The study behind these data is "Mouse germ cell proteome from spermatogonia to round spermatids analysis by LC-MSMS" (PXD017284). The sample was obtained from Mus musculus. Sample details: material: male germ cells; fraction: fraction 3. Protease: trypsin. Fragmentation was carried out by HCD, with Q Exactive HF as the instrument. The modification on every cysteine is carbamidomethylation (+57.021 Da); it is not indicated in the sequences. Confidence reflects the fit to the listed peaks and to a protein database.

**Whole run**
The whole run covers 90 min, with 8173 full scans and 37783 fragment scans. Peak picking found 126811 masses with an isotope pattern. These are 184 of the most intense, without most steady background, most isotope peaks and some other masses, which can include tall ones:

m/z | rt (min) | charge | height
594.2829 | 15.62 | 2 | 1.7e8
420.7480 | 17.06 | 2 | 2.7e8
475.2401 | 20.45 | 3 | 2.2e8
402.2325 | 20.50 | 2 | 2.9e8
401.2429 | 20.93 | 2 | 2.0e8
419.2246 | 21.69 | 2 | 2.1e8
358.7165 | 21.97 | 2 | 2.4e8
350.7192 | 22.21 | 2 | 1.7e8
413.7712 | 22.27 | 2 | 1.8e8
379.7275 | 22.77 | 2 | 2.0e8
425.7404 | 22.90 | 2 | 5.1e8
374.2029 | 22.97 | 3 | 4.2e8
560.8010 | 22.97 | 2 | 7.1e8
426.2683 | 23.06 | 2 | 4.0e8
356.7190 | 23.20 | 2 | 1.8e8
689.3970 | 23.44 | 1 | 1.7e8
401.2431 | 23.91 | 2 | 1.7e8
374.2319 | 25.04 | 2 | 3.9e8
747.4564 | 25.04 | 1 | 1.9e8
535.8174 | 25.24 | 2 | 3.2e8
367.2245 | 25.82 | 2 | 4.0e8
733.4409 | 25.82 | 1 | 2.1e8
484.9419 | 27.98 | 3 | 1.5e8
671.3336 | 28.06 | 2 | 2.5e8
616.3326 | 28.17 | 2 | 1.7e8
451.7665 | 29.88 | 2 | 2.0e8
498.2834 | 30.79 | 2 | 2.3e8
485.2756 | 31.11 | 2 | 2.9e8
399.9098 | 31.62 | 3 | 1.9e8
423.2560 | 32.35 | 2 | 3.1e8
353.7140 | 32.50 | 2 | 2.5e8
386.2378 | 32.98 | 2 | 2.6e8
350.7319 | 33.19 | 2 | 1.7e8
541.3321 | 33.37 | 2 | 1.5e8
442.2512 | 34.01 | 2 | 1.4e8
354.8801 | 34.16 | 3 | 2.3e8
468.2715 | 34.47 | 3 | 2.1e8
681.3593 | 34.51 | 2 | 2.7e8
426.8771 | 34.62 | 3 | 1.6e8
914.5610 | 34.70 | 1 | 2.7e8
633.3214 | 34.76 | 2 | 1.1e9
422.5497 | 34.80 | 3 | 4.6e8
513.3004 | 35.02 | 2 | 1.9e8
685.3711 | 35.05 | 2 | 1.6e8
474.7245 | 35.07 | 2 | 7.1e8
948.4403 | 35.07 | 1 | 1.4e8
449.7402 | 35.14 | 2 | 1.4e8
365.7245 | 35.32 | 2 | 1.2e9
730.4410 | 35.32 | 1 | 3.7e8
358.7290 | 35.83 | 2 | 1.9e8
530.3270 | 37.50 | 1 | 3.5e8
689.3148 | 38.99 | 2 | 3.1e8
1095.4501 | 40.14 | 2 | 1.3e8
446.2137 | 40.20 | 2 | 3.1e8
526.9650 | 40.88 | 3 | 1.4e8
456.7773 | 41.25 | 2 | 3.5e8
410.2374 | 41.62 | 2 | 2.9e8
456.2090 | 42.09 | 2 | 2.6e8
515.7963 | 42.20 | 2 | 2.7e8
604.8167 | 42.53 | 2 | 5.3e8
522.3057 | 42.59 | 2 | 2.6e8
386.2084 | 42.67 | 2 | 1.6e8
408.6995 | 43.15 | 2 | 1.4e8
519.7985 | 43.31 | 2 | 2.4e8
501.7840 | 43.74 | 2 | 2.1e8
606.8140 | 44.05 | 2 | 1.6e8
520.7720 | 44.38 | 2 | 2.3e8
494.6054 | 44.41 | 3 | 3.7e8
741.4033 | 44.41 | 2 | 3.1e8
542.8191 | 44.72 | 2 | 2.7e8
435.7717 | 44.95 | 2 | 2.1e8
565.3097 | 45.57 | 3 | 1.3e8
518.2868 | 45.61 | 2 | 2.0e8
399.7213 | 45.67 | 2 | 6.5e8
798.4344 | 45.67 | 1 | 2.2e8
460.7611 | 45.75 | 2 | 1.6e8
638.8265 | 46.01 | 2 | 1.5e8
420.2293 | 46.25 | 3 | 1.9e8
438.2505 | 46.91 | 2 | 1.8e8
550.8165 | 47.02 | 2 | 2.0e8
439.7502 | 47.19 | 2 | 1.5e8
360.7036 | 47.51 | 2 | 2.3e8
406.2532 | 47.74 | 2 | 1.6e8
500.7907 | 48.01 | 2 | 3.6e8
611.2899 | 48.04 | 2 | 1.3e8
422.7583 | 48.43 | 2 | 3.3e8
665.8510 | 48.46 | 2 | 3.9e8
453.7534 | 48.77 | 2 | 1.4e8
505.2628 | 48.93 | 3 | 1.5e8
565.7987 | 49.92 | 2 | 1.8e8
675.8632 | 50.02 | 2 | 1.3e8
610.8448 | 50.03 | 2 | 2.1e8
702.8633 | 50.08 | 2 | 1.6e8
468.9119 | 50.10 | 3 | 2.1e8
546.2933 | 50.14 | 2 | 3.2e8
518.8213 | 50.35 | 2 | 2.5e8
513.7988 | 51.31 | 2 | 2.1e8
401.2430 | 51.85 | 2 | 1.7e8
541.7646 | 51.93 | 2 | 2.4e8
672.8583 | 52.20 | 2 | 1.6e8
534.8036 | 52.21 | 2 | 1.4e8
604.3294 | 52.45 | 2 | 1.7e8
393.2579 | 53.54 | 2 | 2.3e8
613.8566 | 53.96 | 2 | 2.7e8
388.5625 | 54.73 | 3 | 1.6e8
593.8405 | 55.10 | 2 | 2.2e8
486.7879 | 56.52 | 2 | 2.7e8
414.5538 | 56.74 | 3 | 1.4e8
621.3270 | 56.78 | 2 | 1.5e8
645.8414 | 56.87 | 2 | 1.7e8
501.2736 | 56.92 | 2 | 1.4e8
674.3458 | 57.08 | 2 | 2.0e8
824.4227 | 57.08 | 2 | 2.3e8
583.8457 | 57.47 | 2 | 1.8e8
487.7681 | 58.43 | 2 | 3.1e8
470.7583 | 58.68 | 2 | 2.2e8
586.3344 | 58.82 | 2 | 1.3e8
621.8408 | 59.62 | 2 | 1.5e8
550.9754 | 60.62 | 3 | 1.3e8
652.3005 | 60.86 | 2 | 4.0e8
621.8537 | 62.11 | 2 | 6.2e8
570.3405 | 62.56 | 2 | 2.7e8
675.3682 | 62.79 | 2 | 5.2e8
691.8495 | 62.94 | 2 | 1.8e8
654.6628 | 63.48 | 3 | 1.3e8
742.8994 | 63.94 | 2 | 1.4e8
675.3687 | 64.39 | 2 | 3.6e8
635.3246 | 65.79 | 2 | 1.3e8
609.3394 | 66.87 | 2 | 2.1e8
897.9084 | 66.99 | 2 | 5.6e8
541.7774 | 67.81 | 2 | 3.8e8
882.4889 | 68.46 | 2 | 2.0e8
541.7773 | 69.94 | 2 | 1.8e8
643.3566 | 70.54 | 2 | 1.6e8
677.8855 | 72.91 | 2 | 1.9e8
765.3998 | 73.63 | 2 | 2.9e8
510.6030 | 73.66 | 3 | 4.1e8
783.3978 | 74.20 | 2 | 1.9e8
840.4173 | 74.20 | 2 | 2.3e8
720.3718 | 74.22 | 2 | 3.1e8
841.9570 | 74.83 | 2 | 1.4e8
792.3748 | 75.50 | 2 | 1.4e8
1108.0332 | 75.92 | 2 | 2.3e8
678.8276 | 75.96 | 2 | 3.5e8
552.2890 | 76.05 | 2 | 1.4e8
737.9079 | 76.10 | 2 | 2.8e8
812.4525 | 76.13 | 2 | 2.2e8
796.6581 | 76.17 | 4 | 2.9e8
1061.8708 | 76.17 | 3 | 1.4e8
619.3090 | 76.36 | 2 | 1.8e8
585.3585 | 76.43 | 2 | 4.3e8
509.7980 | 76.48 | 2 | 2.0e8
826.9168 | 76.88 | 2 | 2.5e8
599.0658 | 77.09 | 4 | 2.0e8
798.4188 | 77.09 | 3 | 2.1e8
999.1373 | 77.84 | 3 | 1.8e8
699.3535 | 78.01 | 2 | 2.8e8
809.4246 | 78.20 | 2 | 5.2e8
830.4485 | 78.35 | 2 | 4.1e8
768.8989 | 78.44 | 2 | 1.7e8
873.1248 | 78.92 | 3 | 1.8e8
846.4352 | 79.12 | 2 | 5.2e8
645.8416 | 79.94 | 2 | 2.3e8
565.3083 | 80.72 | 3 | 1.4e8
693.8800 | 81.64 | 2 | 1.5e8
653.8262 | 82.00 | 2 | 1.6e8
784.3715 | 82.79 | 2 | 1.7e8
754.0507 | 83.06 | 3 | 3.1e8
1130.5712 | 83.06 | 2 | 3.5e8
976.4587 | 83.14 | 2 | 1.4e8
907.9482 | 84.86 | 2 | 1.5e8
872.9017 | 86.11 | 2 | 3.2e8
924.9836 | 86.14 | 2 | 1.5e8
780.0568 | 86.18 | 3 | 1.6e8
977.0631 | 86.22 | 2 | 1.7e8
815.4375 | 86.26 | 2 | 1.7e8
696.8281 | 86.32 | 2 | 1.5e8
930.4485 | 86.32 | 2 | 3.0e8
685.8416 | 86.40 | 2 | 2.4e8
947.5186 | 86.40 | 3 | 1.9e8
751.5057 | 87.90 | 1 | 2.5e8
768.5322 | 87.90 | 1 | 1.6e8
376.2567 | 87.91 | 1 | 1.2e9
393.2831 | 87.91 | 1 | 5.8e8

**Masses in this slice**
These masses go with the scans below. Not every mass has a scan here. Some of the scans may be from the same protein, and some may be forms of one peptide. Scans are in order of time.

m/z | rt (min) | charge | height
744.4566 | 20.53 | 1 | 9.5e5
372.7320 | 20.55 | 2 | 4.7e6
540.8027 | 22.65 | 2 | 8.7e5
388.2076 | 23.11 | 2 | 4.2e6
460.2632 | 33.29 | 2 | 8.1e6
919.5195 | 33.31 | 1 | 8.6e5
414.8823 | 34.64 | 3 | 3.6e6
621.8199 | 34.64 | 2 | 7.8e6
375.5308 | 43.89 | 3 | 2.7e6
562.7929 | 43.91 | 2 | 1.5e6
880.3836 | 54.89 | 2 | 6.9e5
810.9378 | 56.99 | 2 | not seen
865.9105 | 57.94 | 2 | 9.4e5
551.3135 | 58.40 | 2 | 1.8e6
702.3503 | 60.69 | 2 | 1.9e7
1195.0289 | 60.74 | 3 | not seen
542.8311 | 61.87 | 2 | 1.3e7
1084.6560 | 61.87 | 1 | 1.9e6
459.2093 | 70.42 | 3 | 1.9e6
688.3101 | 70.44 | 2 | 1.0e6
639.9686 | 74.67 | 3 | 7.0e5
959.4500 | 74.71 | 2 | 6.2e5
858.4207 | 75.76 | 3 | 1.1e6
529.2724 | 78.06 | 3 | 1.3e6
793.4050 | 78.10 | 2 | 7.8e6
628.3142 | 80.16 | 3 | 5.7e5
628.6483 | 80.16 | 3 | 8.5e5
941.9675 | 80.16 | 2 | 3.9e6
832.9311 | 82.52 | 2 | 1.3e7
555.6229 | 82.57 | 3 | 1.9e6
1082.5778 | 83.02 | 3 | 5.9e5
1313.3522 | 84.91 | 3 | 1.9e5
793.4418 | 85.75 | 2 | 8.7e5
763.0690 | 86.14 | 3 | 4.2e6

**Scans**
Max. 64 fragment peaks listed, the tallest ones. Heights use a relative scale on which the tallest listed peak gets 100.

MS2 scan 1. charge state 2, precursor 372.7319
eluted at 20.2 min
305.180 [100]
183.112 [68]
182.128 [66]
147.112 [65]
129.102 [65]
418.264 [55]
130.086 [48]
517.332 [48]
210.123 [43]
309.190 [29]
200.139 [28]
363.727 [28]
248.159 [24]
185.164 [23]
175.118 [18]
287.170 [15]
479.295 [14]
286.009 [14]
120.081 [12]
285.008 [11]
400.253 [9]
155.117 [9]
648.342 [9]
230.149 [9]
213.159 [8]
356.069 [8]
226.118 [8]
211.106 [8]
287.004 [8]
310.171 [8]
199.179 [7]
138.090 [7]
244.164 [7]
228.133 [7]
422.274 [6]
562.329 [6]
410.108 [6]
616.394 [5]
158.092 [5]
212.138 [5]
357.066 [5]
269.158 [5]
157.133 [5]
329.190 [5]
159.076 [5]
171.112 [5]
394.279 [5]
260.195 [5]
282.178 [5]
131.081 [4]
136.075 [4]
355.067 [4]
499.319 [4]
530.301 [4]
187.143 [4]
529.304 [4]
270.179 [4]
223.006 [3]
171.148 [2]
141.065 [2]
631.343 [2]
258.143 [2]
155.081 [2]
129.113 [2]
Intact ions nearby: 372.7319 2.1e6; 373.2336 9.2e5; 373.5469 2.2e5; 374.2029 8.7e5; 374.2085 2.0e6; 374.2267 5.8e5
What each peak is: y1 +K = 147.112, y2 +T = 248.159, y3 +G = 305.180, y4 +I = 418.264, y5 +V = 517.332, y6 +V = 616.394, b2 +QV = 228.133, y1-18 = 129.102, y1-17 = 130.086, y2-18 = 230.149, y3-18 = 287.170, y4-18 = 400.253, y5-18 = 499.319, b2-18 = 210.123, b2-17 = 211.106, b3-18 = 309.190, b4-18 = 422.274, b5-18 = 479.295, a2 = 200.139, precursor-18^2+ = 363.727, GT-28 internal = 131.081, GT-18 internal = 141.065, GT internal = 159.076, IG internal = 171.112, VI-28 internal = 185.164, VI internal = 213.159, VIG internal = 270.179
ID: QVVIGTK
Probability correct: 0.99
Source protein: WD repeat-containing protein 3 (Wdr3, Q8BHB4)

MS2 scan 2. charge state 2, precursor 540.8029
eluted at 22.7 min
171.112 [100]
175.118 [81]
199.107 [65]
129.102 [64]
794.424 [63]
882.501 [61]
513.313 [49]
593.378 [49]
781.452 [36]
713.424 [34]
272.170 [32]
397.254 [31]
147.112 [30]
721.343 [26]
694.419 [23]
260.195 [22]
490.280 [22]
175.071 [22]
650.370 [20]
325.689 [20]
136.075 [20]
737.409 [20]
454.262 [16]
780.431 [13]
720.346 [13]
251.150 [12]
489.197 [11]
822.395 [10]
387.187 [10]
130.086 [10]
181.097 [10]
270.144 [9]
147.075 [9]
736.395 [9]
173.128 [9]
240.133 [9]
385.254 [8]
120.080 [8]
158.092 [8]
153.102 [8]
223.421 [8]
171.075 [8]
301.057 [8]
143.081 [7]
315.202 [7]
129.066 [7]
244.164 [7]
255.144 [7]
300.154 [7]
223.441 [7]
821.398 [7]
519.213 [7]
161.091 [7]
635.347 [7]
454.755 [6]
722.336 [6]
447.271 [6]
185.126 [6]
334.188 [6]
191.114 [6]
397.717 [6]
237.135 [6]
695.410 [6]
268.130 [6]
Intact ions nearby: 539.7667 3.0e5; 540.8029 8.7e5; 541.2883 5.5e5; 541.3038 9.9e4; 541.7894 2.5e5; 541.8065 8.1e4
What each peak is: y1 +K = 147.112, y2 +L = 260.195, y3 +H = 397.254, y5 +PV = 593.378, y6 +T = 694.419, y7 +S = 781.452, y8 +T = 882.501, y9^2+ +P = 490.280, b2 +TP = 199.107, b3 +T = 300.154, b4 +S = 387.187, y1-18 = 129.102, y1-17 = 130.086, b2-18 = 181.097, a2 = 171.112, PVH internal = 334.188, PVHL internal = 447.271
ID: TPTSTPVHLK
Probability correct: 0.99
Source protein: YEATS domain-containing protein 2 (Yeats2, Q3TUF7)

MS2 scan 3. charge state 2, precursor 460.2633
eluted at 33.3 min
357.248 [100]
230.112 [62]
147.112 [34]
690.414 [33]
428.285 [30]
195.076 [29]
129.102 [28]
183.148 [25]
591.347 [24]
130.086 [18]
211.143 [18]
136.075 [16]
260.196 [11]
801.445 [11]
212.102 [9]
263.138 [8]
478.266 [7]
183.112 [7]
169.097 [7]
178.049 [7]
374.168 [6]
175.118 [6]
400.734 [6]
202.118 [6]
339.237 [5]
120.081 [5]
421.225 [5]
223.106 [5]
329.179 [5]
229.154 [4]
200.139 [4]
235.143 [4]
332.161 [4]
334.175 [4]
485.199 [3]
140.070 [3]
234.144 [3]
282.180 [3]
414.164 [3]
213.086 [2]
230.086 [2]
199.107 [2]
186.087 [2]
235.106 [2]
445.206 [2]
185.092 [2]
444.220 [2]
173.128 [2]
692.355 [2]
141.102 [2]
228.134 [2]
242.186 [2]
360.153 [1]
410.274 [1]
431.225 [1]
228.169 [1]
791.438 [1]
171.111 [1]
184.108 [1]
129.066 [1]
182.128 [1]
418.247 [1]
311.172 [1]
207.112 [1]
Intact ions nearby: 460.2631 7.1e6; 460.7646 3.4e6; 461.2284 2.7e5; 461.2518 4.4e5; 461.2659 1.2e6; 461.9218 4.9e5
What each peak is: y1 +K = 147.112, y2 +L = 260.196, y3 +P = 357.248, y4 +A = 428.285, y5 +Y = 591.347, y6 +V = 690.414, b2 +TQ = 230.112, b3 +V = 329.179, y1-18 = 129.102, y1-17 = 130.086, y2-18 = 242.186, y3-18 = 339.237, y4-18 = 410.274, y7-17 = 801.445, b2-18 = 212.102, b2-17 = 213.086, b3-18 = 311.172, a2 = 202.118, AP-28 internal = 141.102, AP internal = 169.097, PL-28 internal = 183.148, QV-28 internal = 200.139, YA-28 internal = 207.112, PL internal = 211.143, QV internal = 228.134, YA internal = 235.106, VY-28 internal = 235.143, VY internal = 263.138, APL internal = 282.180, YAP internal = 332.161, VYA internal = 334.175, VYAP internal = 431.225, imm. Y = 136.075
ID: TQVYAPLK
Probability correct: 0.99
Source protein: Kinetochore protein NDC80 homolog (Ndc80, Q9D0F1)

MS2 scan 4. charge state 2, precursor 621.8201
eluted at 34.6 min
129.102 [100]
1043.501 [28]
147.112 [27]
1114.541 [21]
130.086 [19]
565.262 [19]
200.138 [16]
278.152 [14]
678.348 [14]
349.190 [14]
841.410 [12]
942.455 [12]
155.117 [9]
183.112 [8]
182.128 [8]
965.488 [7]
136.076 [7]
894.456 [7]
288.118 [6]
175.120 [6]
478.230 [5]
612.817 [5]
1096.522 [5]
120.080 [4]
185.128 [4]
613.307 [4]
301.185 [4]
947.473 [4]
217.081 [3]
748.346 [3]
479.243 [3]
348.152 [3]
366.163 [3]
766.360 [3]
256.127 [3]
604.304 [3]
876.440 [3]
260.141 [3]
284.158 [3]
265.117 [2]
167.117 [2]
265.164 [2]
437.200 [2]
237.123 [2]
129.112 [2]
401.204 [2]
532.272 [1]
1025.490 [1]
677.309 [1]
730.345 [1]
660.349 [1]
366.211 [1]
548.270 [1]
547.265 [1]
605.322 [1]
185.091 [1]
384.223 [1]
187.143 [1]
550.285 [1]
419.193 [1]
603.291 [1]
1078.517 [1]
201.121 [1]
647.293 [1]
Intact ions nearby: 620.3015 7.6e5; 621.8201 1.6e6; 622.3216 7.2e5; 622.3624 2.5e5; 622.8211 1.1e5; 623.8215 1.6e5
What each peak is: y1 +K = 147.112, y2 +M = 278.152, y3 +A = 349.190, y4 +E = 478.230, y5 +S = 565.262, y6 +L = 678.348, y7 +Y = 841.410, y8 +T = 942.455, y9 +T = 1043.501, y10 +A = 1114.541, b2 +KA = 200.138, b3 +T = 301.185, b8 = 894.456, b9 +A = 965.488, b10 +M = 1096.522, y1-18 = 129.102, y1-17 = 130.086, y2-18 = 260.141, y9-18 = 1025.490, b2-18 = 182.128, b2-17 = 183.112, b3-17 = 284.158, b4-18 = 384.223, b5-17 = 548.270, b8-18 = 876.440, b9-18 = 947.473, b10-18 = 1078.517, precursor-18^2+ = 612.817, precursor-17^2+ = 613.307, LS internal = 201.121, SE internal = 217.081, TY-28 internal = 237.123, TY internal = 265.117, SEA internal = 288.118, TTY-18 internal = 348.152, TTY internal = 366.163, LSEA internal = 401.204, ATTY internal = 437.200, imm. Y = 136.076
ID: KATTYLSEAMK
Probability correct: 0.99
Source protein: Nuclear receptor-binding factor 2 (Nrbf2, Q8VCQ3)

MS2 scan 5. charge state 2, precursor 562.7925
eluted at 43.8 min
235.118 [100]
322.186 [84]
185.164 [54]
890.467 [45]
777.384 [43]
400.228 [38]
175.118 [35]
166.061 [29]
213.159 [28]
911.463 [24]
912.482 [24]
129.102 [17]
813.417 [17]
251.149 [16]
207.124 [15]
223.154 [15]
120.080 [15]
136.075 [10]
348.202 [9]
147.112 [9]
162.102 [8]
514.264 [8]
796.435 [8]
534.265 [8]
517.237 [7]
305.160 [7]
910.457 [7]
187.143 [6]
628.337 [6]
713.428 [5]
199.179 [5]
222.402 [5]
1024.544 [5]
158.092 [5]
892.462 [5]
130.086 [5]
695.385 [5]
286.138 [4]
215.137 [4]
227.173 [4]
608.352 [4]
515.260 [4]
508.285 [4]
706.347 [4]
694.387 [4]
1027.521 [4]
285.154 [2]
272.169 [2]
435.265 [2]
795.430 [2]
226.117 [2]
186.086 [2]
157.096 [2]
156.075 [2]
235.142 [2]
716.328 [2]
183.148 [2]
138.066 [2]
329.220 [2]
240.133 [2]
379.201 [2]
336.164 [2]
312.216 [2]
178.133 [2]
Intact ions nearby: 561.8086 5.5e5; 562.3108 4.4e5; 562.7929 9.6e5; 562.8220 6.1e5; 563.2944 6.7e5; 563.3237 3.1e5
What each peak is: y1 +R = 175.118, y2 +F = 322.186, y4 +PD = 534.265, y7 +GSV = 777.384, y8 +L = 890.467, y9 +H = 1027.521, y9^2+ = 514.264, b2 +PH = 235.118, b3 +L = 348.202, y1-17 = 158.092, y2-17 = 305.160, y4-17 = 517.237, a2 = 207.124, HL-28 internal = 223.154, HL internal = 251.149, imm. F = 120.080
ID: PHLGSVPDFR
Probability correct: 0.99
Source protein: Liprin-alpha 1 (Ppfia1, B8QI33)

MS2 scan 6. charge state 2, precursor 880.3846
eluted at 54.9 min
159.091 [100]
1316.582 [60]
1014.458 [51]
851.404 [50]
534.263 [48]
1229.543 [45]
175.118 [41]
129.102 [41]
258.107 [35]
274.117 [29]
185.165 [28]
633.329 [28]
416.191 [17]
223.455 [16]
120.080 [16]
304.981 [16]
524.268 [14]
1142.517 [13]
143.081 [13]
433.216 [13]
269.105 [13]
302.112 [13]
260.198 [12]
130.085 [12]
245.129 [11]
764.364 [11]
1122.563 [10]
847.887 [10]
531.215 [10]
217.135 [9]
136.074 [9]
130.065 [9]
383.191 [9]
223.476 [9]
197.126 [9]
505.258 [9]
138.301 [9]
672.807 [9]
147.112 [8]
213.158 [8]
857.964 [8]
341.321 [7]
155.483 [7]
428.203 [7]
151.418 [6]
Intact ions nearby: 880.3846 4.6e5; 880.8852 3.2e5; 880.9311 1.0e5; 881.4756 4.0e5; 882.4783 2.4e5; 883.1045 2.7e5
What each peak is: y1 +R = 175.118, y4 +GNS = 433.216, y5 +T = 534.263, y6 +V = 633.329, y7 +M = 764.364, y8 +S = 851.404, y9 +Y = 1014.458, y10 +Q = 1142.517, y11 +S = 1229.543, y12 +S = 1316.582, b2 +AA = 143.081, b3 +D = 258.107, b5 +WS = 531.215, y4-17 = 416.191, WS internal = 274.117, DW internal = 302.112, imm. Y = 136.074, imm. W = 159.091
ID: AADWSSQYSMVTGNSR
Probability correct: 0.99
Source protein: Leukocyte receptor cluster member 8 homolog (Leng8, Q8CBY3)

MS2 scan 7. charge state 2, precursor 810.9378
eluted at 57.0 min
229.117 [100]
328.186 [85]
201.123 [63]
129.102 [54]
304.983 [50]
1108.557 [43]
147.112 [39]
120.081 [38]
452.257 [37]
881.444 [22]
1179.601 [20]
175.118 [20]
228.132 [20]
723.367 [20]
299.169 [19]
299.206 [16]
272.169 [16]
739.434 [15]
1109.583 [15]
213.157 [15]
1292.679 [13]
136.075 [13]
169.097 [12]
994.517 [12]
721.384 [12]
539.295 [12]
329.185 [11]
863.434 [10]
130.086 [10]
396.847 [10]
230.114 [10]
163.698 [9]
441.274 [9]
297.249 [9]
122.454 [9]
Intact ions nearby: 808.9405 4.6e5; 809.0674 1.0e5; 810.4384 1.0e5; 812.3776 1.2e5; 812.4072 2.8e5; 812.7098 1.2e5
What each peak is: none
ID: unknown

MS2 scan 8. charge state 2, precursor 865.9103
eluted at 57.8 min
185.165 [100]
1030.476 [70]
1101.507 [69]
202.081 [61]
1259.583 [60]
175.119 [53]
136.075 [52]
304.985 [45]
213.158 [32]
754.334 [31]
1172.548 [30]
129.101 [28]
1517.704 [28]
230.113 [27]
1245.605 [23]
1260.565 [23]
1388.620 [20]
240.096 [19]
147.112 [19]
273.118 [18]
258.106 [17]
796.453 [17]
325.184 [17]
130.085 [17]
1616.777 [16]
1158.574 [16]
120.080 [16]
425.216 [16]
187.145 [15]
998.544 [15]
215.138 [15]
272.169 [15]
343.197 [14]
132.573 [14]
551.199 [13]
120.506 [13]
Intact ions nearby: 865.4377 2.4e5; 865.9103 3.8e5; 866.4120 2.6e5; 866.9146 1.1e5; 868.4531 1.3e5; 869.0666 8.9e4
What each peak is: y1 +R = 175.119, y3 +YS = 425.216, y6 +AEE = 754.334, y8 +YI = 1030.476, y9 +A = 1101.507, y10 +A = 1172.548, y11 +S = 1259.583, y12 +E = 1388.620, b2 +LT = 215.138, b3 +Q = 343.197, b3-18 = 325.184, a2 = 187.145, TQ internal = 230.113, QE-18 internal = 240.096, QE internal = 258.106, imm. Y = 136.075
ID: LTQESAAYIAEEYSR
Probability correct: 0.99
Source protein: DNA replication licensing factor MCM3 (Mcm3, P25206)

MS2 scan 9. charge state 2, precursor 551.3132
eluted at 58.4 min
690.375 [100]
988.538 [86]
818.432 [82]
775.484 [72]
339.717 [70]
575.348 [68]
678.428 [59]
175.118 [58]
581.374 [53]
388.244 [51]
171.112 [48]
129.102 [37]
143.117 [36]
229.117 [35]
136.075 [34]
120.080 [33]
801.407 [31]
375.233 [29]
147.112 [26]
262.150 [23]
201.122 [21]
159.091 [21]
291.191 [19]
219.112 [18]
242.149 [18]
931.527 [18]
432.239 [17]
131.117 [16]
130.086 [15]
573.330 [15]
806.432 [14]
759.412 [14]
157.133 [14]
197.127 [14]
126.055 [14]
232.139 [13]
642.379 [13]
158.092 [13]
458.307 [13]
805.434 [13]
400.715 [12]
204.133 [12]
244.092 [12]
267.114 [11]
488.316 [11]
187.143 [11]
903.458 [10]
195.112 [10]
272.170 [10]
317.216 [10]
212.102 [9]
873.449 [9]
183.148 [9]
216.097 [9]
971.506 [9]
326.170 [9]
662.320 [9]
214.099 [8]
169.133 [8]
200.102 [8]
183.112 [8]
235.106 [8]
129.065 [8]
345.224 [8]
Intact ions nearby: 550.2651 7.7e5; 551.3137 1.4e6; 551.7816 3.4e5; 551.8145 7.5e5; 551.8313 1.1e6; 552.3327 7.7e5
What each peak is: y1 +R = 175.118, y2 +S = 262.150, y3 +L = 375.233, y4 +L = 488.316, y5 +S = 575.348, y6 +D = 690.375, y7 +Q = 818.432, y9 +GL = 988.538, b2 +IG = 171.112, y1-17 = 158.092, y7-17 = 801.407, y7-18^2+ = 400.715, y9-17 = 971.506, a2 = 143.117
ID: IGLQDSLLSR
Probability correct: 0.99
Source protein: DNA replication licensing factor MCM3 (Mcm3, P25206)

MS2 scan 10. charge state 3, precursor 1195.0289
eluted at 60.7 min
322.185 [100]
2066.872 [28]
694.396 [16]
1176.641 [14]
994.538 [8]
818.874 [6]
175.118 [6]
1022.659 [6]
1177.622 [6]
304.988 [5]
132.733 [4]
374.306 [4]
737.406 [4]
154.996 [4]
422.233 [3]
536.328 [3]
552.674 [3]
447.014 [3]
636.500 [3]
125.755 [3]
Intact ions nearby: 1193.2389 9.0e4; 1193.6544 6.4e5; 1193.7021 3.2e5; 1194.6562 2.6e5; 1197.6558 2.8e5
What each peak is: none
ID: unassigned

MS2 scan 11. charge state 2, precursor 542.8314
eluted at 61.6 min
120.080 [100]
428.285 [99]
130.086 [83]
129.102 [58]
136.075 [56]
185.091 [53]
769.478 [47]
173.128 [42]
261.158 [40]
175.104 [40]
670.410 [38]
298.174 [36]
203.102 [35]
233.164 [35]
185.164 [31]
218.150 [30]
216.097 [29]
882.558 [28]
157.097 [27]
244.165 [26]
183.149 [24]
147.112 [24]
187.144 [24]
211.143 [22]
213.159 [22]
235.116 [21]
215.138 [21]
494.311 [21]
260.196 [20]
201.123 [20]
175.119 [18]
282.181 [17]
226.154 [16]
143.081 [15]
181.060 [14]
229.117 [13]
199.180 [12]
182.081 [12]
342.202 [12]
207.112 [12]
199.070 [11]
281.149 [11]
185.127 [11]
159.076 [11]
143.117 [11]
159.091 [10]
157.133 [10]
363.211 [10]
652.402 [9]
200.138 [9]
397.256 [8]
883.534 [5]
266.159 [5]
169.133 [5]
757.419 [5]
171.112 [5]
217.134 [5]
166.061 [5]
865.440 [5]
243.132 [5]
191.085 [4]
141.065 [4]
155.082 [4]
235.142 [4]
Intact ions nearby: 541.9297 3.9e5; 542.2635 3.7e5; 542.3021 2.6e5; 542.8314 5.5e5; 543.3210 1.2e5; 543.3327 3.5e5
What each peak is: y1 +K = 147.112, y2 +A = 218.150, y4 +PI = 428.285, y6 +EL = 670.410, y7 +V = 769.478, y8 +L = 882.558, b2 +TT = 203.102, y1-18 = 129.102, y1-17 = 130.086, y2-18 = 200.138, y2-17 = 201.123, y6-18 = 652.402, b2-18 = 185.091, b3-18 = 298.174, a2 = 175.104, PIA internal = 282.181, LVE internal = 342.202
ID: TTLVELPIAK
Probability correct: 0.99
Source protein: Protein SON (Son, Q9QX47)

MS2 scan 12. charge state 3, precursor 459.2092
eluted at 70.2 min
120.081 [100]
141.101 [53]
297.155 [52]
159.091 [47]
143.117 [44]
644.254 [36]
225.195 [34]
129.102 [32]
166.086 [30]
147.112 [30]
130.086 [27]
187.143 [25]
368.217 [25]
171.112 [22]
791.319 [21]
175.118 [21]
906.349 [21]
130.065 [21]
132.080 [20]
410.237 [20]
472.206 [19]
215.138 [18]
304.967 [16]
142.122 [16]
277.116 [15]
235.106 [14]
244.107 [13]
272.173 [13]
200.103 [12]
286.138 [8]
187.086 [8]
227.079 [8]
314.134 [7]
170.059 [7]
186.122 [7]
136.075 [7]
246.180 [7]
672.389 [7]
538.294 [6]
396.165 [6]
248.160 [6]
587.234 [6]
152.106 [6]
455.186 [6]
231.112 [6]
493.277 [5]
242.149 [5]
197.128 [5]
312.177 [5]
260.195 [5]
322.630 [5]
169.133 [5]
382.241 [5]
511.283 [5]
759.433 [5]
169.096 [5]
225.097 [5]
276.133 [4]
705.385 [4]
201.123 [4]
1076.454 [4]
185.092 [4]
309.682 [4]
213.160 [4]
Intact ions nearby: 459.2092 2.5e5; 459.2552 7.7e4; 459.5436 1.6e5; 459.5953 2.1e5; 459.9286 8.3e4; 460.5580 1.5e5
What each peak is: y1 +R = 175.118, y2 +H = 312.177, y3 +C = 472.206, y4 +D = 587.234, y5 +G = 644.254, y5^2+ = 322.630, y6 +F = 791.319, y6^2+ = 396.165, y7 +D = 906.349, y9 +GL = 1076.454, a2 = 272.173, GLD internal = 286.138, imm. F = 120.081, imm. W = 159.091
ID: IWGLDFGDCHR
Probability correct: 0.98
Source protein: WD repeat-containing protein 3 (Wdr3, Q8BHB4)

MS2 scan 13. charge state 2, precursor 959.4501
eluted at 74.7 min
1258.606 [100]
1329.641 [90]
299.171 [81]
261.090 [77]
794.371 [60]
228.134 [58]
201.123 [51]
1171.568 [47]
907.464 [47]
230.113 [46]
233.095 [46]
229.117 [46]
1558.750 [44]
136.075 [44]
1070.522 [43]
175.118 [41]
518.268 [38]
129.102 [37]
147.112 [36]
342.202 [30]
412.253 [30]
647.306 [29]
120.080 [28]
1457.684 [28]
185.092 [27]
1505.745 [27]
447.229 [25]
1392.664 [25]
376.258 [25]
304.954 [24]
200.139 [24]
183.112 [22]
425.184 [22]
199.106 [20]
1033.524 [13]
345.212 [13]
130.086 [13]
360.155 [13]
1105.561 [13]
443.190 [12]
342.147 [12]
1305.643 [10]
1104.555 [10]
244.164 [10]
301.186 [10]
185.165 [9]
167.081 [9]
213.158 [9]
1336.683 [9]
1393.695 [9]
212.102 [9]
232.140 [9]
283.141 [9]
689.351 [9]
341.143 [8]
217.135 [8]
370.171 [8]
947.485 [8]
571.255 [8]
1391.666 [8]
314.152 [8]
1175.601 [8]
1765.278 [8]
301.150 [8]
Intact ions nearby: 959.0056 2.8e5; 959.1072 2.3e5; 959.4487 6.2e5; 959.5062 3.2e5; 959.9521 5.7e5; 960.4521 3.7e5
What each peak is: y1 +R = 175.118, y2 +G = 232.140, y4 +SQ = 447.229, y5 +A = 518.268, y6 +E = 647.306, y7 +F = 794.371, y8 +L = 907.464, y9 +Y = 1070.522, y10 +T = 1171.568, y11 +S = 1258.606, y12 +A = 1329.641, y13 +Q = 1457.684, y14 +T = 1558.750, b2 +EM = 261.090, b3 +V = 360.155, b3-18 = 342.147, b4-18 = 443.190, b5-18 = 571.255, a2 = 233.095, VT-18 internal = 183.112, VT internal = 201.123, TQ-18 internal = 212.102, TQ internal = 230.113, TQA-18 internal = 283.141, TQA internal = 301.150, imm. F = 120.080, imm. Y = 136.075
ID: EMVTQASTYLFEASQGR
Probability correct: 0.99
Source protein: Calcium-activated chloride channel regulator 3A-1 (Clca3a1, Q9QX15)
Apparently also in the isolation window: NIAIISEAASSGISLQADR, charge 2, m/z 958.50; its peaks: b2 = 228.134, b3 = 299.171, b4 = 412.253, y6 = 689.351, y10 = 1033.524, y11 = 1104.555, y12 = 1175.601, y14 = 1391.666

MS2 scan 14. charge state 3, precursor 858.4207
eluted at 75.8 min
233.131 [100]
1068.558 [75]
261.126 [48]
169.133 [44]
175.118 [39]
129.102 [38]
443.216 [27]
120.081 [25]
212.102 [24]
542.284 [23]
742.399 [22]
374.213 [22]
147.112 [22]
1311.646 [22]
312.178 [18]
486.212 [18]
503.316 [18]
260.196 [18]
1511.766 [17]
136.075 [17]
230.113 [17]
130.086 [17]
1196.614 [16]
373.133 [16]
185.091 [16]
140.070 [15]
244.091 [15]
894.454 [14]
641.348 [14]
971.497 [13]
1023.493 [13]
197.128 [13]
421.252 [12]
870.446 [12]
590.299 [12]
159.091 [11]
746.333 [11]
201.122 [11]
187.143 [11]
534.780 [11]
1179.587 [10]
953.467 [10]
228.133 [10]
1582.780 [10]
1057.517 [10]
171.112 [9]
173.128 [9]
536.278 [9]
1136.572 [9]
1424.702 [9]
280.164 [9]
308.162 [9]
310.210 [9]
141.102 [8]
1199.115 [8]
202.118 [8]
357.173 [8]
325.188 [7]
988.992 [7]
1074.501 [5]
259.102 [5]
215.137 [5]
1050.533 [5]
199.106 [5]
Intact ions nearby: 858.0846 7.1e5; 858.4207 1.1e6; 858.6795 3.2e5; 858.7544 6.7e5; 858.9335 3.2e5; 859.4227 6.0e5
What each peak is: none
ID: unidentified

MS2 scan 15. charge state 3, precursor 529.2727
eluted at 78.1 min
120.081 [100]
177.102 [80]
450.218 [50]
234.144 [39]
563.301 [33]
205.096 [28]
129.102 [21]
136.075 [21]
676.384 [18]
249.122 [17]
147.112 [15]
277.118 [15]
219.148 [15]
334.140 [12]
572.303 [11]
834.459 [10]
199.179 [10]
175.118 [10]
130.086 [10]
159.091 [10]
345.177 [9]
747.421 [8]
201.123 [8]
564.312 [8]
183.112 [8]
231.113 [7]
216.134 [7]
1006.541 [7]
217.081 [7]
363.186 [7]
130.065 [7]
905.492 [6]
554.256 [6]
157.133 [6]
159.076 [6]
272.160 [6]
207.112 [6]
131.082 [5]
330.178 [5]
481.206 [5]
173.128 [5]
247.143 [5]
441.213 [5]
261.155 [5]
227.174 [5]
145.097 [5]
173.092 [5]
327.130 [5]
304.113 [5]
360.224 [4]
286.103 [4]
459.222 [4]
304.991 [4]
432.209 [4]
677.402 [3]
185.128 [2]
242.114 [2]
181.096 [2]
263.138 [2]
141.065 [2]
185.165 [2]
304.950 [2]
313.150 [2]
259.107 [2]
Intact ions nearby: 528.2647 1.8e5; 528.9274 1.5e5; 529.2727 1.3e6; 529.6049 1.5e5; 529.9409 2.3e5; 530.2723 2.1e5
What each peak is: y1 +K = 147.112, y2 +S = 234.144, y3 +E = 363.186, y4 +S = 450.218, y5 +I = 563.301, y6 +L = 676.384, y7 +A = 747.421, y8 +S = 834.459, y9 +A = 905.492, y10 +T = 1006.541, b2 +GF = 205.096, b3 +E = 334.140, b4 +F = 481.206, y1-18 = 129.102, y1-17 = 130.086, y2-18 = 216.134, y3-18 = 345.177, y3-18^2+ = 173.092, y4-18 = 432.209, a2 = 177.102, AS-28 internal = 131.082, AS-18 internal = 141.065, AL-28 internal = 157.133, AS internal = 159.076, VT-28 internal = 173.128, VT-18 internal = 183.112, AL internal = 185.128, LI-28 internal = 199.179, VT internal = 201.123, SE internal = 217.081, FV-28 internal = 219.148, LI internal = 227.174, FV internal = 247.143, FE-28 internal = 249.122, FE-18 internal = 259.107, VTA internal = 272.160, FE internal = 277.118, SES-18 internal = 286.103, SES internal = 304.113, imm. F = 120.081
ID: GFEFVTASALISESK
Probability correct: 0.99
Source protein: Protein SON (Son, Q9QX47)

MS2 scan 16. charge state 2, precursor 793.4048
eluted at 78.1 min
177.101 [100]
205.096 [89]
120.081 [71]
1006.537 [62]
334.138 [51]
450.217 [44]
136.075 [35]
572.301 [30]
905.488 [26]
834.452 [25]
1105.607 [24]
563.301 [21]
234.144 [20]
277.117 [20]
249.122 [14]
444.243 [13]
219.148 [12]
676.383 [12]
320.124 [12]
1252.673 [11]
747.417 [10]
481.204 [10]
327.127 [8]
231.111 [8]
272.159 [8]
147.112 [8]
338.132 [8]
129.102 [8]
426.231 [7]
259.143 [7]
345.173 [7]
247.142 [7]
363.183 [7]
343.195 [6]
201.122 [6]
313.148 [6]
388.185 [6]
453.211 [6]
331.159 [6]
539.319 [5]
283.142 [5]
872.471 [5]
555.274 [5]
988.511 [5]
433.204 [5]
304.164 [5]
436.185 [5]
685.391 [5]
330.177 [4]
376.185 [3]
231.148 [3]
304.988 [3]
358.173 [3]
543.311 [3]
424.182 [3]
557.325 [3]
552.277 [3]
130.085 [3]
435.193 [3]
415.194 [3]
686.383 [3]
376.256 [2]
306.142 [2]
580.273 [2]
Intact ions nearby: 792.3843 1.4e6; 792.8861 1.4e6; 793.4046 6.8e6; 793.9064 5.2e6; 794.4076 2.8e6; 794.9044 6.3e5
The same neutral mass as scan 15, in a different charge state and at about the same time. Shared peaks include scan 15's y3, y4, y5, y6, y7, y8, y9 and y10.
What each peak is: y1 +K = 147.112, y2 +S = 234.144, y3 +E = 363.183, y4 +S = 450.217, y5 +I = 563.301, y6 +L = 676.383, y7 +A = 747.417, y8 +S = 834.452, y9 +A = 905.488, y10 +T = 1006.537, y11 +V = 1105.607, y12 +F = 1252.673, b2 +GF = 205.096, b3 +E = 334.138, b4 +F = 481.204, b5 +V = 580.273, y1-18 = 129.102, y1-17 = 130.085, y3-18 = 345.173, y9-18^2+ = 444.243, a2 = 177.101, a3 = 306.142, a4 = 453.211, a5 = 552.277, VT internal = 201.122, FV-28 internal = 219.148, FV internal = 247.142, FE-28 internal = 249.122, VTA internal = 272.159, FE internal = 277.117, TASA internal = 331.159, ASAL internal = 343.195, EFV-18 internal = 358.173, EFV internal = 376.185, FEF internal = 424.182, imm. F = 120.081
ID: GFEFVTASALISESK
Probability correct: 0.99
Source protein: Protein SON (Son, Q9QX47)

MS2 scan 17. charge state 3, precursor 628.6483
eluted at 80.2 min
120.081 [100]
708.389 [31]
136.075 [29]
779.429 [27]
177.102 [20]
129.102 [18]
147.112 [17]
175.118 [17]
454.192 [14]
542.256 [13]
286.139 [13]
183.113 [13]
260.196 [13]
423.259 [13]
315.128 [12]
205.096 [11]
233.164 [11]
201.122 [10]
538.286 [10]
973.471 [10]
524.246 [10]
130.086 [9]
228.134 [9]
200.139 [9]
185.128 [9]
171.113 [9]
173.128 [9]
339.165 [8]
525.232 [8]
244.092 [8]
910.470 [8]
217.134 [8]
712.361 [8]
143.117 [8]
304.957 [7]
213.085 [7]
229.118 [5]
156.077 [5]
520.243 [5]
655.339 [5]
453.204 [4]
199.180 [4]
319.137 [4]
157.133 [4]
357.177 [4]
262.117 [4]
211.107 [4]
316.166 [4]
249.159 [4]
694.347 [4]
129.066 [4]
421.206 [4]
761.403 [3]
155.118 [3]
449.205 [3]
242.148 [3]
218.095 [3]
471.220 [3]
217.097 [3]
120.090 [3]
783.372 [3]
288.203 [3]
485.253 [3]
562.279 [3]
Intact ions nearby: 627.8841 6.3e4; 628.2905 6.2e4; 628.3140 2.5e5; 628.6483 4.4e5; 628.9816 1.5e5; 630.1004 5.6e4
What each peak is: y1 +K = 147.112, y2 +L = 260.196, y3 +Y = 423.259, y4 +D = 538.286, y6 +GL = 708.389, y7 +A = 779.429, y8 +M = 910.470, b2 +QV = 228.134, b4 +QD = 471.220, b5 +A = 542.256, b6 +I = 655.339, b7 +G = 712.361, b9 +FN = 973.471, y1-18 = 129.102, y1-17 = 130.086, b2-17 = 211.107, b3-17 = 339.165, b4-18 = 453.204, b4-17 = 454.192, b5-18 = 524.246, b5-17 = 525.232, b7-18 = 694.347, a2 = 200.139, AG internal = 129.066, IG-28 internal = 143.117, AI-28 internal = 157.133, IG internal = 171.113, GF-28 internal = 177.102, AI internal = 185.128, LD-28 internal = 201.122, GF internal = 205.096, LD internal = 229.118, AIG internal = 242.148, QD internal = 244.092, FN internal = 262.117, GLD internal = 286.139, QDA internal = 315.128, GFN internal = 319.137, DAIG internal = 357.177, GLDY internal = 449.205, imm. F = 120.081, imm. Y = 136.075
ID: QVQDAIGFNMAGLDYLK picked at isotope +1
Probability correct: 0.99
Source protein: WD repeat-containing protein 3 (Wdr3, Q8BHB4)

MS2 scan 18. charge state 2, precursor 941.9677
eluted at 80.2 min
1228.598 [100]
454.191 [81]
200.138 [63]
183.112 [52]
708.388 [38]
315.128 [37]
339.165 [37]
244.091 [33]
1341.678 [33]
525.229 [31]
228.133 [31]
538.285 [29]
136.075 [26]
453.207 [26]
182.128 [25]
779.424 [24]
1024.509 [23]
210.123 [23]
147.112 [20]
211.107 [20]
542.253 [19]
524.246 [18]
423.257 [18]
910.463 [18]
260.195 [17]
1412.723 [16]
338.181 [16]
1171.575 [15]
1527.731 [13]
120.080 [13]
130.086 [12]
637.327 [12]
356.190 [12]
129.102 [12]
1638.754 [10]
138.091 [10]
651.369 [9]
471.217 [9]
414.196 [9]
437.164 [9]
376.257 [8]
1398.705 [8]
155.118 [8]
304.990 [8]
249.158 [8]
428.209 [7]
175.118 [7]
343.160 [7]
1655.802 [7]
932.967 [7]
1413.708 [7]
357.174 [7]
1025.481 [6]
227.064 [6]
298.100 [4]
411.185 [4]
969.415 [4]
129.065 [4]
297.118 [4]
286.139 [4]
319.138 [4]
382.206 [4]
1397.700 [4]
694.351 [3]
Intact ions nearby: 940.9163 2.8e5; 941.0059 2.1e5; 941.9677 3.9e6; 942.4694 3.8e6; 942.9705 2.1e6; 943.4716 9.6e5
What each peak is: y1 +K = 147.112, y2 +L = 260.195, y3 +Y = 423.257, y4 +D = 538.285, y5 +L = 651.369, y6 +G = 708.388, y7 +A = 779.424, y8 +M = 910.463, y9 +N = 1024.509, y10 +F = 1171.575, y11 +G = 1228.598, y12 +I = 1341.678, y13 +A = 1412.723, y14 +D = 1527.731, y15 +Q = 1655.802, b2 +QV = 228.133, b3 +Q = 356.190, b4 +D = 471.217, b5 +A = 542.253, y1-18 = 129.102, y1-17 = 130.086, b2-18 = 210.123, b2-17 = 211.107, b3-18 = 338.181, b3-17 = 339.165, b4-18 = 453.207, b4-17 = 454.191, b5-18 = 524.246, b5-17 = 525.229, b6-18 = 637.327, b7-18 = 694.351, a2 = 200.138, precursor-18^2+ = 932.967, AG internal = 129.065, QD internal = 244.091, GLD internal = 286.139, QDA internal = 315.128, GFN internal = 319.138, VQD internal = 343.160, DAIG internal = 357.174, VQDA internal = 414.196, QDAI internal = 428.209, imm. F = 120.080, imm. Y = 136.075
ID: QVQDAIGFNMAGLDYLK
Probability correct: 0.99
Source protein: WD repeat-containing protein 3 (Wdr3, Q8BHB4)

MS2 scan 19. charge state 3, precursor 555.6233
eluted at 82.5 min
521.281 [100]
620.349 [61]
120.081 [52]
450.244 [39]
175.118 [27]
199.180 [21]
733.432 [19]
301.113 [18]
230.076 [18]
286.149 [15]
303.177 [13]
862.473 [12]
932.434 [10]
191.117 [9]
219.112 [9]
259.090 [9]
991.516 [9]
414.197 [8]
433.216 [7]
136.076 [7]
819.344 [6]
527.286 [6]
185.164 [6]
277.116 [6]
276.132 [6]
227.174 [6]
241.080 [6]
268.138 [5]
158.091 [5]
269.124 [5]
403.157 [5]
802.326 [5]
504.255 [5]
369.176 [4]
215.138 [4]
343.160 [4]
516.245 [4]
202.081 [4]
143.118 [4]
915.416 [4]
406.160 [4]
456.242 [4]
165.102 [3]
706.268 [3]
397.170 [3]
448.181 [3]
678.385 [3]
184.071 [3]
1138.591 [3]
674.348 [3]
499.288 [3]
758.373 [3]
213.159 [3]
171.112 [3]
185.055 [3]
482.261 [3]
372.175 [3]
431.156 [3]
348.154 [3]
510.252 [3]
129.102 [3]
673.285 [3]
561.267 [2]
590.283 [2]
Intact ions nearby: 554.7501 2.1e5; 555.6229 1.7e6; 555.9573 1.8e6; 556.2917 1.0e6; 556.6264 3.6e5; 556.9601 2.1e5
What each peak is: y1 +R = 175.118, y2 +Q = 303.177, y3 +F = 450.244, y4 +A = 521.281, y5 +V = 620.349, y6 +L = 733.432, y7 +E = 862.473, y8 +E = 991.516, y9 +F = 1138.591, b2 +LL = 227.174, b4 +N[Deamidated]N = 456.242, b5 +A = 527.286, b6 +F = 674.348, b8 +EE = 932.434, y1-17 = 158.091, y2-17 = 286.149, y3-17 = 433.216, y4-17 = 504.255, b5-17 = 510.252, a2 = 199.180, a5 = 499.288, VA-28 internal = 143.118, VA internal = 171.112, LV-28 internal = 185.164, AF-28 internal = 191.117, N[Deamidated]N-28 internal = 202.081, LV internal = 213.159, AF internal = 219.112, N[Deamidated]N internal = 230.076, EE-18 internal = 241.080, EE internal = 259.090, FQ internal = 276.132, FE internal = 277.116, N[Deamidated]NA internal = 301.113, LN[Deamidated]N internal = 343.160, AFE internal = 348.154, EEL internal = 372.175, FEE internal = 406.160, LN[Deamidated]NA internal = 414.197, N[Deamidated]NAF internal = 448.181, imm. F = 120.081
ID: LLN[Deamidated]NAFEELVAFQR
Probability correct: 0.60
Next best: LLNN[Deamidated]AFEELVAFQR, 0.35
Localization is not certain.
Source protein: DNA replication licensing factor MCM3 (Mcm3, P25206)

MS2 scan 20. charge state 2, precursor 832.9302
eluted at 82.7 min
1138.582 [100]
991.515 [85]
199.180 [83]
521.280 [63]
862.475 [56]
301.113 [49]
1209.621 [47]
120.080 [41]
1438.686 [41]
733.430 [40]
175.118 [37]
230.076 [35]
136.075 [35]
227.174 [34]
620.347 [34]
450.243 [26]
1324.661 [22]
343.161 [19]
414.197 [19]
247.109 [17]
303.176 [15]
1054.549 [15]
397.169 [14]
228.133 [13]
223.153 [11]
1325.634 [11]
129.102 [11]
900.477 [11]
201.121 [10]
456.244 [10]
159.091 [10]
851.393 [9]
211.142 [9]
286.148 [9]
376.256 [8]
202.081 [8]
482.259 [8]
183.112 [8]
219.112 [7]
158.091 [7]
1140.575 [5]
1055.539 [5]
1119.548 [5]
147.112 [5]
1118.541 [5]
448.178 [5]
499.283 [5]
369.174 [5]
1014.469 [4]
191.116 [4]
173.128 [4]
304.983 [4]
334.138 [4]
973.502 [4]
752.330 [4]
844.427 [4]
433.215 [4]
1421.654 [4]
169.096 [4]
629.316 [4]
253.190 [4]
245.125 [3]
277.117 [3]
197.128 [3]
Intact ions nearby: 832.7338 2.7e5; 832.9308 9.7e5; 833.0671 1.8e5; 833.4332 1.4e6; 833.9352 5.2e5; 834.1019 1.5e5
What each peak is: y1 +R = 175.118, y2 +Q = 303.176, y3 +F = 450.243, y4 +A = 521.280, y5 +V = 620.347, y6 +L = 733.430, y7 +E = 862.475, y8 +E = 991.515, y9 +F = 1138.582, y10 +A = 1209.621, y12 +NN[Deamidated] = 1438.686, b2 +LL = 227.174, b4 +NN[Deamidated] = 456.244, y1-17 = 158.091, y2-17 = 286.148, y3-17 = 433.215, y8-18 = 973.502, y12-17 = 1421.654, a2 = 199.180, AF-28 internal = 191.116, NN[Deamidated]-28 internal = 202.081, AF internal = 219.112, LN internal = 228.133, NN[Deamidated] internal = 230.076, FE internal = 277.117, NN[Deamidated]A internal = 301.113, N[Deamidated]AF internal = 334.138, LNN[Deamidated] internal = 343.161, LNN[Deamidated]A internal = 414.197, NN[Deamidated]AF internal = 448.178, imm. F = 120.080
ID: LLNN[Deamidated]AFEELVAFQR
Probability correct: 0.95
Source protein: DNA replication licensing factor MCM3 (Mcm3, P25206)

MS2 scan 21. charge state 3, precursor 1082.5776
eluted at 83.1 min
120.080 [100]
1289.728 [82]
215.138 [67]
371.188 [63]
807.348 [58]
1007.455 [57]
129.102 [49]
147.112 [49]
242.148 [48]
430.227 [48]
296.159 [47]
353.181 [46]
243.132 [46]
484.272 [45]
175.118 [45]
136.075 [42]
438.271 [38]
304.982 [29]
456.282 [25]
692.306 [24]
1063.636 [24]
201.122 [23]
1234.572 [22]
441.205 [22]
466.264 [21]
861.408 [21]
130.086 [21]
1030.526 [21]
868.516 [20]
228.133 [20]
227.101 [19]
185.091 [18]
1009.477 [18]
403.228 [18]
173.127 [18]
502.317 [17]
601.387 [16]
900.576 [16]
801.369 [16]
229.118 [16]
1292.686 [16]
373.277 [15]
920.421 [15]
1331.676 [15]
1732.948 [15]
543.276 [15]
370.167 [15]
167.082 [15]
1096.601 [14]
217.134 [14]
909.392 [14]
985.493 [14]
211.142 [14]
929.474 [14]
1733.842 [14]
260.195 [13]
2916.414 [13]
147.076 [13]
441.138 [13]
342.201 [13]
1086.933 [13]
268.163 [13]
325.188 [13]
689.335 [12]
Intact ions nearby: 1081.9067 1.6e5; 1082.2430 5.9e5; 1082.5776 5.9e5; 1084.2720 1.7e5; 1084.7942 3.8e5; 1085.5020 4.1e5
What each peak is: y1 +K = 147.112, y2 +I = 260.195, y3 +I = 373.277, y4 +E = 502.317, y5 +V = 601.387, y8 +TVV = 900.576, y9 +Y = 1063.636, y11 +PE = 1289.728, y15 = 1732.948, b2 +EL = 243.132, b4 +AG = 371.188, b5 +I = 484.272, y1-18 = 129.102, y1-17 = 130.086, b3-18 = 296.159, b4-18 = 353.181, b5-18 = 466.264, a2 = 215.138, LAG internal = 242.148, VEI internal = 342.201, imm. Y = 136.075
ID: ELAGIVGSLNSENKVDLTNPEYTVVVEIIK picked at isotope +2
Probability correct: 0.45
Next best: ELAGIVGSLNSEN[Deamidated]KVDLTNPEYTVVVEIIK picked at isotope +1, 0.20; ELAGIVGSLN[Deamidated]SENKVDLTNPEYTVVVEIIK picked at isotope +1, 0.15; ELAGIVGSLNSENKVDLTN[Deamidated]PEYTVVVEIIK picked at isotope +1, 0.05
Either deamidation, or the instrument picked a heavier isotope.
Source protein: THUMP domain-containing protein 1 (Thumpd1, Q99J36)

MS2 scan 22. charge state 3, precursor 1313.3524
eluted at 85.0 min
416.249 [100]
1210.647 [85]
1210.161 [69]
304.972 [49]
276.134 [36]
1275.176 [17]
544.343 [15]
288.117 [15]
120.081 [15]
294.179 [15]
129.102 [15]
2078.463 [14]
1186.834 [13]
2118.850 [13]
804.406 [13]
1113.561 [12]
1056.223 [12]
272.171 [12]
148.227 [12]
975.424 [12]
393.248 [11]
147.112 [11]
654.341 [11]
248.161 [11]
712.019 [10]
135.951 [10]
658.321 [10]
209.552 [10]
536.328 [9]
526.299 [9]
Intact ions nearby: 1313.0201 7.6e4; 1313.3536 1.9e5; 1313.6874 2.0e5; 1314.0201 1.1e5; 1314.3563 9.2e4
What each peak is: y1 +K = 147.112, y2 +T = 248.161, y4 +PA = 416.249, y5 +K = 544.343, y22^2+ = 1210.161, b3 +AFG = 276.134, y1-18 = 129.102, b7-18 = 658.321, SEA internal = 288.117, PPV internal = 294.179, PPVV internal = 393.248, imm. F = 120.081
ID: AFGLSEASETALVLEPPVVSMEVQESHVLETLKPATK picked at isotope +1
Probability correct: 0.60
Source protein: Protein SON (Son, Q9QX47), if the peptide is right

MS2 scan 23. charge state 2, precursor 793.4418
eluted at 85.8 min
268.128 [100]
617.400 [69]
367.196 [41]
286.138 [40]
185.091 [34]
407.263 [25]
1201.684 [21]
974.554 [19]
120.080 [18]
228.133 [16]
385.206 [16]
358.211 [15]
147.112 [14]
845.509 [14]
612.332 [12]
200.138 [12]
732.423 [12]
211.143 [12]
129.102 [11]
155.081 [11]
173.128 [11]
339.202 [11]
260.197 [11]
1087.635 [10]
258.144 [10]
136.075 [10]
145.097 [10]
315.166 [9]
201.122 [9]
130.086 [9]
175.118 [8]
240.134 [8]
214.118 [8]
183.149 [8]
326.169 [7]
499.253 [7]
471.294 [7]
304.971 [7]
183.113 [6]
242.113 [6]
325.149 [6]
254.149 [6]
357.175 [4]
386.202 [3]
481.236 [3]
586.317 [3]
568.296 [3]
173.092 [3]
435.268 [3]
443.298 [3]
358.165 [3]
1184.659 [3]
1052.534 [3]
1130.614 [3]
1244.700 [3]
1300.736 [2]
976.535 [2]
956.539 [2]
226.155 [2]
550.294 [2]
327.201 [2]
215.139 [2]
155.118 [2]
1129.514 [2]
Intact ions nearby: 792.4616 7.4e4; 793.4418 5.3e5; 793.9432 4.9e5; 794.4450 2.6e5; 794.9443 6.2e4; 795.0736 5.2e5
What each peak is: y1 +K = 147.112, y2 +L = 260.197, y3 +F = 407.263, y5 +PI = 617.400, y6 +D = 732.423, y7 +L = 845.509, y8 +E = 974.554, y9 +L = 1087.635, y10 +N = 1201.684, y11 +V = 1300.736, b2 +[Acetyl]-AA = 185.091, b3 +T = 286.138, b4 +V = 385.206, b5 +N = 499.253, b6 +L = 612.332, y1-18 = 129.102, y1-17 = 130.086, y8-18 = 956.539, y10-17 = 1184.659, b3-18 = 268.128, b4-18 = 367.196, b5-18 = 481.236, a3 = 258.144, AT-28 internal = 145.097, AT-18 internal = 155.081, AT internal = 173.092, TV-28 internal = 173.128, TV-18 internal = 183.113, PI-28 internal = 183.149, NL-28 internal = 200.138, TV internal = 201.122, PI internal = 211.143, VN internal = 214.118, NL internal = 228.133, TVN internal = 315.166, LDP internal = 326.169, VNL internal = 327.201, NLE internal = 357.175, PIF internal = 358.211, ATVN internal = 386.202, PIFL internal = 471.294, imm. F = 120.080
ID: [Acetyl]-AATVNLELDPIFLK
Probability correct: 0.99
Source protein: Integrator complex subunit 12 (Ints12, Q9D168)

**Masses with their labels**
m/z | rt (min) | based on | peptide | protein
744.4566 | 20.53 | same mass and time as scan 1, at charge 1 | QVVIGTK | Wdr3
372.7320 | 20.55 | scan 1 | QVVIGTK | Wdr3
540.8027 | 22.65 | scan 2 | TPTSTPVHLK | Yeats2
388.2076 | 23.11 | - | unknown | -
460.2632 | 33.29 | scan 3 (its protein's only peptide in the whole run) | TQVYAPLK | Ndc80 (rests on one peptide)
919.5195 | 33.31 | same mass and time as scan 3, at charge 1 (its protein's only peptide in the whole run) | TQVYAPLK | Ndc80 (rests on one peptide)
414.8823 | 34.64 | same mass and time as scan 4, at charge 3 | KATTYLSEAMK | Nrbf2
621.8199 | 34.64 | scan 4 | KATTYLSEAMK | Nrbf2
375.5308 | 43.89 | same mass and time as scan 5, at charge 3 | PHLGSVPDFR | Ppfia1
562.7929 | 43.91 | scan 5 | PHLGSVPDFR | Ppfia1
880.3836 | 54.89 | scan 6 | AADWSSQYSMVTGNSR | Leng8
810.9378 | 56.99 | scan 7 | unknown | -
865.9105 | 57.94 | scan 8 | LTQESAAYIAEEYSR | Mcm3
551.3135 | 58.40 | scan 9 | IGLQDSLLSR | Mcm3
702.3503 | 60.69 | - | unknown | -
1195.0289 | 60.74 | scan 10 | unknown | -
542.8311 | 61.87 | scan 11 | TTLVELPIAK | Son
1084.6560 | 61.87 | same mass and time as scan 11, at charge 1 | TTLVELPIAK | Son
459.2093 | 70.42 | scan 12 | IWGLDFGDCHR | Wdr3
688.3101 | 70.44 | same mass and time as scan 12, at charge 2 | IWGLDFGDCHR | Wdr3
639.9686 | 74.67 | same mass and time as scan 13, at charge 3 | EMVTQASTYLFEASQGR | Clca3a1
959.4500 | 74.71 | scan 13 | EMVTQASTYLFEASQGR | Clca3a1
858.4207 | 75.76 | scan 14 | unknown | -
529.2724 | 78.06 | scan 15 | GFEFVTASALISESK | Son
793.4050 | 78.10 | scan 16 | GFEFVTASALISESK | Son
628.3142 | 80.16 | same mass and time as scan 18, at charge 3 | QVQDAIGFNMAGLDYLK | Wdr3
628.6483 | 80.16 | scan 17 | QVQDAIGFNMAGLDYLK picked at isotope +1 | Wdr3
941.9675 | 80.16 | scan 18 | QVQDAIGFNMAGLDYLK | Wdr3
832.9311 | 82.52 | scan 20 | LLNN[Deamidated]AFEELVAFQR | Mcm3
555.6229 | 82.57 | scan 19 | LLN[Deamidated]NAFEELVAFQR (site uncertain) | Mcm3
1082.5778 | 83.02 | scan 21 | ELAGIVGSLNSENKVDLTNPEYTVVVEIIK picked at isotope +2 (uncertain) | Thumpd1
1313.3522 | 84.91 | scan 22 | AFGLSEASETALVLEPPVVSMEVQESHVLETLKPATK picked at isotope +1 (uncertain) | Son, if the peptide is right
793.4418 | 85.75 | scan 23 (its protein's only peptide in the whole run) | [Acetyl]-AATVNLELDPIFLK | Ints12 (rests on one peptide)
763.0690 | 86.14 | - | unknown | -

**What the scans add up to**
- Scans 1, 12, 17 and 18: 3 peptides of WD repeat-containing protein 3 (Wdr3, Q8BHB4). These scans cover residues 467-473, 616-626 and 889-905 of its 942 residues.
- Scans 8, 9, 19 and 20: 3 peptides of DNA replication licensing factor MCM3 (Mcm3, P25206). These scans cover residues 65-78, 469-478 and 582-596 of its 812 residues.
- Scans 11, 15 and 16: 2 peptides of Protein SON (Son, Q9QX47). These scans cover residues 285-294 and 1638-1652 of its 2444 residues. Scan 22 may belong here too.